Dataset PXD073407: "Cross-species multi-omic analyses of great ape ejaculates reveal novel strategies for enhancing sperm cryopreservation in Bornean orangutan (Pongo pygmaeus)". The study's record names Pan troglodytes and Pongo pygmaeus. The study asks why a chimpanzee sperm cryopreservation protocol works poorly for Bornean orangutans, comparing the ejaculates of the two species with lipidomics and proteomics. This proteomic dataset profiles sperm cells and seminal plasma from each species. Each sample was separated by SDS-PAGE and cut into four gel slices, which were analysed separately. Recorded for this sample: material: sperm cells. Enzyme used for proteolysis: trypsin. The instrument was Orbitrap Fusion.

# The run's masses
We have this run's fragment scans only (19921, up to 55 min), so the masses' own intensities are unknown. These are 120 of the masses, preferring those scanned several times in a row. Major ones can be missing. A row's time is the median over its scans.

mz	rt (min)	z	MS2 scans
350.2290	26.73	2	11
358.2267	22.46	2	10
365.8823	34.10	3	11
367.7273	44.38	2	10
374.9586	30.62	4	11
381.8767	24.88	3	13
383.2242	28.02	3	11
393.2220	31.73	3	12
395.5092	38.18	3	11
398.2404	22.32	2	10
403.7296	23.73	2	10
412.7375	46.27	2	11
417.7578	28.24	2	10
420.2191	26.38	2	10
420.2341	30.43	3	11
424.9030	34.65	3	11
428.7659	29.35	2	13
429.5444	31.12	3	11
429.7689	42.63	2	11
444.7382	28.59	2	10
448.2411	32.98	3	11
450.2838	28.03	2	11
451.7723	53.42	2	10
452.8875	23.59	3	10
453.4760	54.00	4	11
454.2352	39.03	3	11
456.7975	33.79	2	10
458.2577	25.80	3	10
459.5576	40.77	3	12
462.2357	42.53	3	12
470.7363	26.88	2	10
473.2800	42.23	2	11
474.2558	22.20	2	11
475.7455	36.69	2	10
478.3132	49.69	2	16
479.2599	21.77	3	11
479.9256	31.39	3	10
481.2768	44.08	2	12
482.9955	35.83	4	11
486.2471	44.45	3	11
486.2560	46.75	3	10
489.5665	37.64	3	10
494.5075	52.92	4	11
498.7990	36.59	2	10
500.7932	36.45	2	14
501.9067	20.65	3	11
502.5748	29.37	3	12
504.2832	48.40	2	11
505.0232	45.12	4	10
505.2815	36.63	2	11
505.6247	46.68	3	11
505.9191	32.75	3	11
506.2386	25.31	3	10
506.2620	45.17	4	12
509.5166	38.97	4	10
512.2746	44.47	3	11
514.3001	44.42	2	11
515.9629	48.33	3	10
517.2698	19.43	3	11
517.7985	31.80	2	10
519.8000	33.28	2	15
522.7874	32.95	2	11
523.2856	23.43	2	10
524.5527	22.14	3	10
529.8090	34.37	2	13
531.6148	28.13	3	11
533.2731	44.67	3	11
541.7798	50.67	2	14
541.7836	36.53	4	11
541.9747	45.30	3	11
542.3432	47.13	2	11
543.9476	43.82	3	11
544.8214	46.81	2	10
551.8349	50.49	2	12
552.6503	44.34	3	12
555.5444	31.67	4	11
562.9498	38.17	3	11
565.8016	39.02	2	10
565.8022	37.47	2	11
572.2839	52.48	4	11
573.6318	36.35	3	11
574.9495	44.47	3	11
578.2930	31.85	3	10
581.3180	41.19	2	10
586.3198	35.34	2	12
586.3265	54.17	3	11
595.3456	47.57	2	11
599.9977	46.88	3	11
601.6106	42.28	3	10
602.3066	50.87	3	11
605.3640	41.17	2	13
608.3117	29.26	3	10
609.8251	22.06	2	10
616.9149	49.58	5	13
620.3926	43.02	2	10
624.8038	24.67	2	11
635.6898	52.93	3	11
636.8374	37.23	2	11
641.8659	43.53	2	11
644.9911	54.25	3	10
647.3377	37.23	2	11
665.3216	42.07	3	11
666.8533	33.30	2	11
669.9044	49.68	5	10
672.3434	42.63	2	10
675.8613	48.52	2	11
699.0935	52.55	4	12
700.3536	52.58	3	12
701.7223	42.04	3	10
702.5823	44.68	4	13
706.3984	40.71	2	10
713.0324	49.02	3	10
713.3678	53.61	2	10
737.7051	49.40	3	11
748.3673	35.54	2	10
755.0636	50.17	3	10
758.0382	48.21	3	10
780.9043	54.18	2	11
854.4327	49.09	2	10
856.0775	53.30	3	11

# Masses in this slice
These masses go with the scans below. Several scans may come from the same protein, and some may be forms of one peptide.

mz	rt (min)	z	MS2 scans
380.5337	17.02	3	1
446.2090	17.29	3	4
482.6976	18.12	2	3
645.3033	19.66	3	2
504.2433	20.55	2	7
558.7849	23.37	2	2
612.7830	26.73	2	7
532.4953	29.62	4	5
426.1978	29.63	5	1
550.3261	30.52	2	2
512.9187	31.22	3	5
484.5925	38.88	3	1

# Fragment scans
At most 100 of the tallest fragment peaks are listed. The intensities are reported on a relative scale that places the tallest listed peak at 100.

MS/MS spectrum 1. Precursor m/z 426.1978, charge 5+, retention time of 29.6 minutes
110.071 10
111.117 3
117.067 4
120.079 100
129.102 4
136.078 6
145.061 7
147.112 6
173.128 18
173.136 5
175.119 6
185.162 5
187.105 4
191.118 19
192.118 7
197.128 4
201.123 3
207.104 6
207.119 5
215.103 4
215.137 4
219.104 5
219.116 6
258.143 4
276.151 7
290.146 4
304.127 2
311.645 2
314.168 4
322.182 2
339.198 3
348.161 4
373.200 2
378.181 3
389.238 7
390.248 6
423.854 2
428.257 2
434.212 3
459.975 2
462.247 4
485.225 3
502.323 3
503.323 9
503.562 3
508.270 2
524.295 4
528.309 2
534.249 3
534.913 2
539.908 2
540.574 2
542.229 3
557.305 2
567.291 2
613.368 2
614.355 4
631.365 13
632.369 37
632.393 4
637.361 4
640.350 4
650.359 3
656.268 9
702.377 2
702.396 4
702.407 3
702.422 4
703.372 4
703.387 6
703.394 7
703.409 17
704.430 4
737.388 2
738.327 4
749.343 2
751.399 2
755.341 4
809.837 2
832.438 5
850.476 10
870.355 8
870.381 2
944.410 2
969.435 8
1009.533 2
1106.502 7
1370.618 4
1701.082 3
Peak annotations: y1 175.119 | y2 290.146 | y4 542.229 | y5 656.268 | y6 755.341 | y6++ 378.181 | y7 870.381 | y8 969.435 | y8++ 485.225 | y9 1106.502 | y10+++ 423.854 | y11 1370.618 | b2 145.061 | y6-NH3 738.327 | a2 117.067 | imm(H) 110.071 | imm(F) 120.079 | imm(Y) 136.078
Match: GSFSIQHTYHVDVNDHDR, probability 99%
Apparently also in the isolation window: FAEIIEK (2+), giving y1 147.112 | y3 389.238 | y4 502.323 | y5 631.365 | y6 702.407 | b6 703.372

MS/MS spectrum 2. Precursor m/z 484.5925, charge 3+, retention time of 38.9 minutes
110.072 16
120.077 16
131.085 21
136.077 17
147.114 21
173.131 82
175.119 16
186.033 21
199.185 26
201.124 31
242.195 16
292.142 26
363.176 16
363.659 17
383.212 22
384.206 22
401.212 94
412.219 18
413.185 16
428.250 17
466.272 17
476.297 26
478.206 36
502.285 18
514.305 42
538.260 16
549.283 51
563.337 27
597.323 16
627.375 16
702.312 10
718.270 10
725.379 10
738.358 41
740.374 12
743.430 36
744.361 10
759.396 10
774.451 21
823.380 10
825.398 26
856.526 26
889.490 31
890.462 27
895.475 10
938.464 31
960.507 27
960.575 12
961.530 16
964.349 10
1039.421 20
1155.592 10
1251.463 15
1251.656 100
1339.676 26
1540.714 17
Peak annotations: y1 175.119 | y3 401.212 | y4 514.305 | y5 627.375 | y6 774.451 | y7 889.490 | y8 960.507 | y9++ 549.283 | y11 1251.656 | b2 201.124 | b8 825.398 | b9 938.464 | a2 173.131 | internal-PGH 292.142 | internal-PGHA 363.176 | internal-PGHAD 478.206 | imm(H) 110.072
Match: LSPGHADFILPER, probability 99%

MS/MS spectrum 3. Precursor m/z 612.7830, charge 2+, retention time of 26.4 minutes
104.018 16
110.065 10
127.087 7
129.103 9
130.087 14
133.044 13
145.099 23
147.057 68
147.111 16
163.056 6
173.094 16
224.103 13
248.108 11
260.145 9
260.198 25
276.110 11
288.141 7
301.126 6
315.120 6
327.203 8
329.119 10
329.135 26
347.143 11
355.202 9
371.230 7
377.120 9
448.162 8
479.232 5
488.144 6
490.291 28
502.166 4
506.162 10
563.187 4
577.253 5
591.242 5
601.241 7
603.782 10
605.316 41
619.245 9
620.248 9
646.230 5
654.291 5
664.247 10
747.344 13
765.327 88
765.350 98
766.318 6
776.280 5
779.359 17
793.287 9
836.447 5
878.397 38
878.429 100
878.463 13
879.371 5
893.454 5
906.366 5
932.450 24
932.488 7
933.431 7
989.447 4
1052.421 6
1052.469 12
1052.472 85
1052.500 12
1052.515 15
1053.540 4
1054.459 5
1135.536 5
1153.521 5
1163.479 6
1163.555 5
Peak annotations: y1 147.111 | y2 260.198 | y4 490.291 | y5 605.316 | y6 765.350 | y7 878.429 | y8 1052.472 | y9 1153.521 | b2 173.094 | b3 347.143 | b5 620.248 | y1-H2O 129.103 | y1-NH3 130.087 | y3-H2O 371.230 | y6-H2O 747.344 | a2 145.099 | prec-H2O++ 603.782 | imm(C(cam)) 133.044
Match: ATC[+71.0371]LC[+57.0215]DTEIK, probability 90%

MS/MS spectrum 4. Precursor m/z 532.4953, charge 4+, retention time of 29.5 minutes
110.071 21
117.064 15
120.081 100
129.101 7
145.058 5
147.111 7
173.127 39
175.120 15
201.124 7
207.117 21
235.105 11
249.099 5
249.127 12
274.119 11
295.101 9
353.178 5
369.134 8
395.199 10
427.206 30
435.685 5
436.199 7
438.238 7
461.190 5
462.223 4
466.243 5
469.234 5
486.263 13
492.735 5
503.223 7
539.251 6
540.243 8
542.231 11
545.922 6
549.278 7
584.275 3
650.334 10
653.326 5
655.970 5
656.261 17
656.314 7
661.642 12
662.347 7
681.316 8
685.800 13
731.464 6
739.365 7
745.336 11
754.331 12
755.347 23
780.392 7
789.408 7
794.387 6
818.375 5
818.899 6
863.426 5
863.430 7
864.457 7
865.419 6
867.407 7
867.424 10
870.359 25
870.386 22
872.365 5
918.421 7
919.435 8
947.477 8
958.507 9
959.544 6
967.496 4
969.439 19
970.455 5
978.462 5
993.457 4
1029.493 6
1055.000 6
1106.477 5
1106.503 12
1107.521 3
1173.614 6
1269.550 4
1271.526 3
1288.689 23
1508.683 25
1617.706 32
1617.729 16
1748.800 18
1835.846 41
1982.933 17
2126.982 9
The same neutral mass as scan 1, at another charge and at about the same time. Recurring here: scan 1's y1, y4, y6, y8 and y9.
Peak annotations: y1 175.120 | y3 427.206 | y4 542.231 | y6 755.347 | y7 870.359 | y7++ 435.685 | y8 969.439 | y9 1106.503 | y10 1269.550 | y11++ 685.800 | y12++ 754.331 | y12+++ 503.223 | y13++ 818.375 | y13+++ 545.922 | y14 1748.800 | y15 1835.846 | y15++ 918.421 | y16 1982.933 | y16+++ 661.642 | y12-H2O++ 745.336 | y13-H2O 1617.706 | b3-H2O 274.119 | b7-H2O 739.365 | a2 117.064 | internal-SI-CO 173.127 | internal-SI 201.124 | internal-SIQH 466.243 | imm(H) 110.071 | imm(F) 120.081
Match: GSFSIQHTYHVDVNDHDR, probability 99%

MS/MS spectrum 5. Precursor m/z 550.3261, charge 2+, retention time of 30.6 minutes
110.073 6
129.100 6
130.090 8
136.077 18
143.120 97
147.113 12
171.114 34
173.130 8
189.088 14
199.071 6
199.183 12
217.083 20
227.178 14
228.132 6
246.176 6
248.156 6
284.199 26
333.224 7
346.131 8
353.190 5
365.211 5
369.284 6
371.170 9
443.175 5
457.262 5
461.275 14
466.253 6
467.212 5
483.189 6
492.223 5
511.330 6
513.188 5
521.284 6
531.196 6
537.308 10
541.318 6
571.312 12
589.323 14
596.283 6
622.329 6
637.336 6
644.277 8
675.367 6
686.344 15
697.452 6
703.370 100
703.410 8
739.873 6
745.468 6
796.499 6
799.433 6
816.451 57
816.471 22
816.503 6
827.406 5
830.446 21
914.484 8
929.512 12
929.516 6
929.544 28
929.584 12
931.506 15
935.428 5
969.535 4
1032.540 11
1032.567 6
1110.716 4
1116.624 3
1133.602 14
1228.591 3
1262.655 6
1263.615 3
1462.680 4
Peak annotations: y1 147.113 | y2 246.176 | y4 461.275 | y5 589.323 | y6 703.370 | y7 816.451 | y8 929.544 | b2 171.114 | b3 284.199 | b5 511.330 | y5-H2O 571.312 | y6-NH3 686.344 | y7-NH3 799.433 | a2 143.120 | prec-H2O++ 541.318 | internal-LL-CO 199.183 | internal-LL 227.178 | internal-NQQ 371.170
Match: GLLINQQSVK, probability 99%

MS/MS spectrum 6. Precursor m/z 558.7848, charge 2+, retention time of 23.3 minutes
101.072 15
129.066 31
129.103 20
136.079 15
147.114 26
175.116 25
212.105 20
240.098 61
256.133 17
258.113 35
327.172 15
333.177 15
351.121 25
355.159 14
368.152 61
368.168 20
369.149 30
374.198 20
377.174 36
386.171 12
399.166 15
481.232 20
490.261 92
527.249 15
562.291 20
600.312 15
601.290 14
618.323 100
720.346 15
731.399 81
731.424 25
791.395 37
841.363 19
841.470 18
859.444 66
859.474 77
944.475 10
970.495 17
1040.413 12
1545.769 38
Peak annotations: y1 175.116 | y3 377.174 | y4 490.261 | y5 618.323 | y6 731.399 | y7 859.474 | b2 258.113 | b3 386.171 | y5-H2O 600.312 | y5-NH3 601.290 | y8-NH3 970.495 | b2-H2O 240.098 | b3-H2O 368.152 | b4-H2O 481.232 | imm(Q) 101.072
Match: EQQLQISDR, probability 99%

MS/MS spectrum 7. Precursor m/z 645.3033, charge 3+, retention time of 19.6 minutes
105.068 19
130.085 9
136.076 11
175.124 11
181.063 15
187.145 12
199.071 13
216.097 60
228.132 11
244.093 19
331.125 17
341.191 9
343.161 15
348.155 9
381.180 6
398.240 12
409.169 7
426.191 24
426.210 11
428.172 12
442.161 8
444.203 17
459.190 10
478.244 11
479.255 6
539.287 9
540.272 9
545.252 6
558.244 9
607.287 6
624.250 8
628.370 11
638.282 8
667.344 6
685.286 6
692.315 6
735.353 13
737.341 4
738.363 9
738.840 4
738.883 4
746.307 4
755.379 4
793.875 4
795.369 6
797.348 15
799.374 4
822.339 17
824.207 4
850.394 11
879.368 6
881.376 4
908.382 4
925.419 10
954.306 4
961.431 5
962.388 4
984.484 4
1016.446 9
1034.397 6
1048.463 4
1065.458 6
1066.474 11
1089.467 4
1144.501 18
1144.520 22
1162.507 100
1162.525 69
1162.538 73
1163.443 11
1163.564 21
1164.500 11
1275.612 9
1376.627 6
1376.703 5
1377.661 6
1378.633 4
Peak annotations: y3 341.191 | y4 478.244 | y5 607.287 | y6 735.353 | y7 850.394 | y9 1065.458 | y10 1162.525 | y11 1275.612 | y13++ 738.363 | b2 216.097 | b3 331.125 | b4 459.190 | b5 558.244 | b14++ 797.348 | y1-NH3 130.085 | y8-NH3 961.431 | y9-NH3 1048.463 | y10-H2O 1144.520 | y14-NH3++ 793.875 | b2-NH3 199.071 | b4-NH3 442.161 | internal-DQV 343.161
Match: SQDQVTIPSQDQEHGHK, probability 99%

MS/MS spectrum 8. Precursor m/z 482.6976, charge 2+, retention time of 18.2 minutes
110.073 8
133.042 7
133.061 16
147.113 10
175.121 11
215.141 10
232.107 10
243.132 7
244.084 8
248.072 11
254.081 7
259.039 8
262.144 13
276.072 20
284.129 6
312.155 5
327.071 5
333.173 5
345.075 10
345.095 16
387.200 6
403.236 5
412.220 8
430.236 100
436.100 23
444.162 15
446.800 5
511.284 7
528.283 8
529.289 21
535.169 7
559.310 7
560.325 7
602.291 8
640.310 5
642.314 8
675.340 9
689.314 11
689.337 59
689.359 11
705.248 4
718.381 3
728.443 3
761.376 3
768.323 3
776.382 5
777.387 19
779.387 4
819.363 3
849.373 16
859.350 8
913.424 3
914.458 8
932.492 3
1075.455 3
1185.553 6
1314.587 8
Peak annotations: y1 147.113 | y2 262.144 | y3 333.173 | y4 430.236 | y5 529.289 | y6 689.337 | y7 849.373 | b2 276.072 | b3 436.100 | b4 535.169 | y4-H2O 412.220 | y5-H2O 511.284 | a2 248.072 | internal-PAD 284.129
Match: DC[+57.0215]C[+57.0215]VPADK, probability 99%

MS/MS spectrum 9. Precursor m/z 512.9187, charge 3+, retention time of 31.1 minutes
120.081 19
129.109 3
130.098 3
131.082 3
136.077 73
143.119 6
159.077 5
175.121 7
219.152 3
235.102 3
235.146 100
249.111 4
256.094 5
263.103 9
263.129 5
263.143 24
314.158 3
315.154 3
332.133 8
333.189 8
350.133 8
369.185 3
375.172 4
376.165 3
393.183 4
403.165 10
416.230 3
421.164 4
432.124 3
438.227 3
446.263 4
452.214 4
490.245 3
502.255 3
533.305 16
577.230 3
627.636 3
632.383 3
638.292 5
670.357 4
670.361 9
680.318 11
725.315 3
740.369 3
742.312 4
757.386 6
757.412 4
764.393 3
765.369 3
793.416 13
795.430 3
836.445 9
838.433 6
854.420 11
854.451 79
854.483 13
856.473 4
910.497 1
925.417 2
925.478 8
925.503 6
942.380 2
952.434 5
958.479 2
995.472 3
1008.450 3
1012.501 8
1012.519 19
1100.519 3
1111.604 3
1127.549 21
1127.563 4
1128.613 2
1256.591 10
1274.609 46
Peak annotations: y1 175.121 | y3 333.189 | y4 446.263 | y5 533.305 | y6 670.361 | y7 757.386 | y8 854.451 | y9 925.478 | y10 1012.519 | y11 1127.549 | y12 1274.609 | b2 263.143 | y7-NH3 740.369 | y8-H2O 836.445 | y10-NH3 995.472 | y12-H2O 1256.591 | a2 235.146 | internal-SA-CO 131.082 | internal-SA 159.077 | internal-FD 263.103 | internal-FDS 350.133 | imm(F) 120.081 | imm(Y) 136.077
Match: YVFDSAPSHSISAR, probability 99%

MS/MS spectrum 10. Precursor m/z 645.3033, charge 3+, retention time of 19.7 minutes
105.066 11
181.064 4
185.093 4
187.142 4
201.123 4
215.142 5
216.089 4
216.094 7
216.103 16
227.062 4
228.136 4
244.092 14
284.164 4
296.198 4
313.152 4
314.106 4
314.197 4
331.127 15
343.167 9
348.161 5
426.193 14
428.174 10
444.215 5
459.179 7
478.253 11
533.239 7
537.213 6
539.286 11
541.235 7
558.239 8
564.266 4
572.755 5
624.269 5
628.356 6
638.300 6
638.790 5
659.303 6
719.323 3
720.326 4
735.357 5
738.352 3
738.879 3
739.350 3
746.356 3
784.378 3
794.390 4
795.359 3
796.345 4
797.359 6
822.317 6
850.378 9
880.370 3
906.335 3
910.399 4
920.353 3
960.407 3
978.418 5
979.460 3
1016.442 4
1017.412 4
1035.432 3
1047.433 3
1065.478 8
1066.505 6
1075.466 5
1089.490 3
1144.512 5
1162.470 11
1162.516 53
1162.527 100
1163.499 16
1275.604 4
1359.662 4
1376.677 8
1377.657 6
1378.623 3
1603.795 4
The same precursor as scan 7 and at about the same time. Recurring here: scan 7's b14++, y4, y6, y7, y9, y10, y11 and y13++.
Peak annotations: y4 478.253 | y6 735.357 | y7 850.378 | y9 1065.478 | y9++ 533.239 | y10 1162.527 | y11 1275.604 | y11++ 638.300 | y12 1376.677 | y13++ 738.352 | y14 1603.795 | b2 216.094 | b3 331.127 | b4 459.179 | b6 659.303 | b14++ 797.359 | y10-H2O 1144.512 | y10-H2O++ 572.755 | b5-NH3 541.235 | b10-H2O 1066.505 | internal-PSQ 313.152
Match: SQDQVTIPSQDQEHGHK, probability 99%

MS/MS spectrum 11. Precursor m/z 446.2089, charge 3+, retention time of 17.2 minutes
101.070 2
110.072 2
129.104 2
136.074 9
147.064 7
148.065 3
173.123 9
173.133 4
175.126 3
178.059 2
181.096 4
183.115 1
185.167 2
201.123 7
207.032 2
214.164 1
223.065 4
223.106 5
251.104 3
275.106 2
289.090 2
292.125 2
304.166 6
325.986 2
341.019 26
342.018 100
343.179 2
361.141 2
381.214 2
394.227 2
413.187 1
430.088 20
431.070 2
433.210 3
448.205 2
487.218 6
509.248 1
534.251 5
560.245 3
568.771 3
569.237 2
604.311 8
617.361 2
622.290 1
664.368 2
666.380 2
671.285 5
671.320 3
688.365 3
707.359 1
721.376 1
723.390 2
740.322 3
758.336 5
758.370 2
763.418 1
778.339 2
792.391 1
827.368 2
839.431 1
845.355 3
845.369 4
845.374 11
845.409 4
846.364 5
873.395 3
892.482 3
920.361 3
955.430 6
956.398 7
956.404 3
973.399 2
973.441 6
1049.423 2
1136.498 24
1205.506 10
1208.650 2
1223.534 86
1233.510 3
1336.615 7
Peak annotations: y2 304.166 | y3 433.210 | y4 534.251 | y5 671.320 | y6 758.336 | y7 845.374 | y8 973.441 | y8++ 487.218 | y9 1136.498 | y10 1223.534 | b2 201.123 | y6-H2O 740.322 | y7-H2O 827.368 | y8-H2O 955.430 | y8-NH3 956.404 | y9-NH3++ 560.245 | y10-H2O 1205.506 | b2-H2O 183.115 | prec 1336.615 | imm(Q) 101.070 | imm(H) 110.072 | imm(Y) 136.074
Match: ISYQSSHTEER, probability 99%

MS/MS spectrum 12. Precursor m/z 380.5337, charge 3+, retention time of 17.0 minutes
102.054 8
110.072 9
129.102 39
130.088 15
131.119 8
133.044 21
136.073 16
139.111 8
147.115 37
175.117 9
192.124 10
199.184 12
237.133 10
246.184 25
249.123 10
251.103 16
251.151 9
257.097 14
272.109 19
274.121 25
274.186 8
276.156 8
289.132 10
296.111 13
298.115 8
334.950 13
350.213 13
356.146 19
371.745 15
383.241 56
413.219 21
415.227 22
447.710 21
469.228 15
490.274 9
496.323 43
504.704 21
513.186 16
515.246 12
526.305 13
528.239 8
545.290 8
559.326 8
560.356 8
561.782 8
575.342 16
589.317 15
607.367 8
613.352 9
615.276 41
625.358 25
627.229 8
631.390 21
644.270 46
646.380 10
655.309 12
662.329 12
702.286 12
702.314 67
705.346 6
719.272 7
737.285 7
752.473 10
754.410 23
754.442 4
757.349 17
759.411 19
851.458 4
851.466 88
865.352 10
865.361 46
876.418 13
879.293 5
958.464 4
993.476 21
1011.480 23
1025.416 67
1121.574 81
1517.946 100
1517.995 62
Peak annotations: y1 147.115 | y2 246.184 | y3 383.241 | y3++ 192.124 | y4 496.323 | y5 625.358 | y6 754.410 | y7 851.466 | y8++ 490.274 | b2 289.132 | b5 644.270 | b6 757.349 | b7++ 447.710 | b8 993.476 | y1-H2O 129.102 | y1-NH3 130.088 | y5-H2O 607.367 | b2-NH3 272.109 | b7-H2O 876.418 | a1 133.044 | internal-PEE 356.146 | internal-PEEL 469.228 | imm(E) 102.054 | imm(H) 110.072
Match: C[+57.0215]KPEELHVK, probability 99%

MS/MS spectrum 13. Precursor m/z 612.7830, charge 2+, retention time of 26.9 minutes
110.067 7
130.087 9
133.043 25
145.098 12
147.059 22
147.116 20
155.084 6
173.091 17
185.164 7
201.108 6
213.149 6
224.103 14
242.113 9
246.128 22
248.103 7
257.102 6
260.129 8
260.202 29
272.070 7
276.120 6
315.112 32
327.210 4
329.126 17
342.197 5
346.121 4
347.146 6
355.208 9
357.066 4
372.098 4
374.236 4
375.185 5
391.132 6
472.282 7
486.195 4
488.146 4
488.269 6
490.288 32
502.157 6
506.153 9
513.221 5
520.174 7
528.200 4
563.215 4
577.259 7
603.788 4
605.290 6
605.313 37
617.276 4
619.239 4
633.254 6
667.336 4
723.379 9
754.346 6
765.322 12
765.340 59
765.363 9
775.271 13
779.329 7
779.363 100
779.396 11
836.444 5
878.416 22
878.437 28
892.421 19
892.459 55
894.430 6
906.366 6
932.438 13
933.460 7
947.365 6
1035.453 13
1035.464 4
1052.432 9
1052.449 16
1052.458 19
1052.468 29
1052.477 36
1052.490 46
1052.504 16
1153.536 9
The same precursor as scan 3 and at about the same time. A modification may sit on another residue here, which would move the fragments between the two sites. Shared peaks include that scan's b2, y2, y4, y5, y8 and y9.
Peak annotations: y2 260.202 | y4 490.288 | y5 605.313 | y6 779.363 | y7 892.459 | y8 1052.477 | y9 1153.536 | y9++ 577.259 | b2 173.091 | y1-NH3 130.087 | y4-H2O 472.282 | y8-NH3 1035.453 | b2-H2O 155.084 | b3-H2O 315.112 | b8-H2O 947.365 | a2 145.098 | prec-H2O++ 603.788 | internal-C[+71.0371]DT 391.132 | internal-C[+71.0371]DTE 520.174 | imm(C(cam)) 133.043
Match: ATC[+57.0215]LC[+71.0371]DTEIK, probability 90%

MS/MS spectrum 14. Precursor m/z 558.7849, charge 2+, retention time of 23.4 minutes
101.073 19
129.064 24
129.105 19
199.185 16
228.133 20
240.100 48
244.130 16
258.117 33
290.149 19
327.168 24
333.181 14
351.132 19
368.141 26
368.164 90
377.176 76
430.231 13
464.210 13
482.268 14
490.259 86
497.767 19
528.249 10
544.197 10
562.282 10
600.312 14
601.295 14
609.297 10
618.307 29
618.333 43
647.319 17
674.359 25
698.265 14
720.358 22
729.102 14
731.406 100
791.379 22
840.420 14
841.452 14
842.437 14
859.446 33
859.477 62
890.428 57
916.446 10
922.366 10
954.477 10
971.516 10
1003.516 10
The same precursor as scan 6 and at about the same time. Shared peaks include that scan's y3, y4, y6 and y7.
Peak annotations: y2 290.149 | y3 377.176 | y4 490.259 | y6 731.406 | y7 859.477 | y7++ 430.231 | y5-H2O 600.312 | y5-NH3 601.295 | y7-H2O 841.452 | y7-NH3 842.437 | b2-H2O 240.100 | b5-H2O 609.297
Match: EQQLQISDR, probability 99%

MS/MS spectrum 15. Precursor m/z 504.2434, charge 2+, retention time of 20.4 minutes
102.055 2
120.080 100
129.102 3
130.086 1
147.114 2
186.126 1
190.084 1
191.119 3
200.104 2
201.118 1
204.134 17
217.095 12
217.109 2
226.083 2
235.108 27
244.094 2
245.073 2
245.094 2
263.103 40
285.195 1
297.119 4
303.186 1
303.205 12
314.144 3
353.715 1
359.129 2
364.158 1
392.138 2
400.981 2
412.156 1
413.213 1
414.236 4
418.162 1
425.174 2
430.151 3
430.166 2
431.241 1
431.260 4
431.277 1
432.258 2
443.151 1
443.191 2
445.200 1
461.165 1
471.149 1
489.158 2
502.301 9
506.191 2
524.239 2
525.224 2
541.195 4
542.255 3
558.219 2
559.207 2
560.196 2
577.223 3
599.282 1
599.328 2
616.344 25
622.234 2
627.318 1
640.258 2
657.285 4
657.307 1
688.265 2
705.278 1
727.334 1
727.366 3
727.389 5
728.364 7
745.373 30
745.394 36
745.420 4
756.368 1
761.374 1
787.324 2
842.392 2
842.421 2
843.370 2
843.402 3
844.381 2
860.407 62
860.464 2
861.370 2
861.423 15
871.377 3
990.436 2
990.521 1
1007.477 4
Peak annotations: y1 147.114 | y2 204.134 | y3 303.205 | y4 431.260 | y5 502.301 | y6 616.344 | y7 745.394 | y8 860.407 | b2 263.103 | b3 392.138 | b4 506.191 | b5 577.223 | b6 705.278 | b8 861.370 | y1-H2O 129.102 | y1-NH3 130.086 | y4-NH3 414.236 | y7-H2O 727.366 | y7-NH3 728.364 | y8-H2O 842.392 | b2-H2O 245.094 | b4-NH3 489.158 | b5-H2O 559.207 | b5-NH3 560.196 | b6-NH3 688.265 | b7-NH3 787.324 | b8-H2O 843.370 | a2 235.108 | prec 1007.477 | internal-AQ 200.104 | internal-EN-H2O 226.083 | internal-EN 244.094 | internal-NAQ 314.144 | internal-NAQV 413.213 | internal-ENAQ 443.191 | imm(E) 102.055 | imm(F) 120.080 | b8-H2O isotope 844.381
Match: FDENAQVGK, probability 99%

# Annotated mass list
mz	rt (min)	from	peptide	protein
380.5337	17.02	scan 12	C[+57.0215]KPEELHVK	DEFB126
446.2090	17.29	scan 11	ISYQSSHTEER	SEMG2
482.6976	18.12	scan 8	DC[+57.0215]C[+57.0215]VPADK	DEFB126
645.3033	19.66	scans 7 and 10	SQDQVTIPSQDQEHGHK	SEMG2
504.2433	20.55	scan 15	FDENAQVGK	Phosphoglycerate kinase (A0A2J8P0U4)
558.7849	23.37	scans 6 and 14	EQQLQISDR	CCDC105
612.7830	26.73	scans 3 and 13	ATC[+71.0371]LC[+57.0215]DTEIK	CRISP1
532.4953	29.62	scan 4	GSFSIQHTYHVDVNDHDR	SEMG2
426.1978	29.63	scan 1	GSFSIQHTYHVDVNDHDR	SEMG2
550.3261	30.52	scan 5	GLLINQQSVK	CCDC105
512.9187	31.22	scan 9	YVFDSAPSHSISAR	CIMAP1A
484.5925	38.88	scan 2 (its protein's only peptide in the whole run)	LSPGHADFILPER	C6H6orf163 (rests on one peptide)

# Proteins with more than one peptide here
- Scans 1, 4, 7, 10 and 11: 3 peptides of Semenogelin-2 (SEMG2, P0C7A5, Pongo pygmaeus). These scans cover residues 61-78, 285-295 and 445-461 of its 581 residues.
- Scans 5, 6 and 14: 2 peptides of CCDC105 isoform 1 (CCDC105, A0A6D2WYB0, Pan troglodytes). These scans cover residues 171-180 and 323-331 of its 499 residues.
- Scans 8 and 12: 2 peptides of Beta-defensin 126 (DEFB126, A4H244, Pongo pygmaeus). These scans cover residues 38-46 and 57-64 of its 118 residues.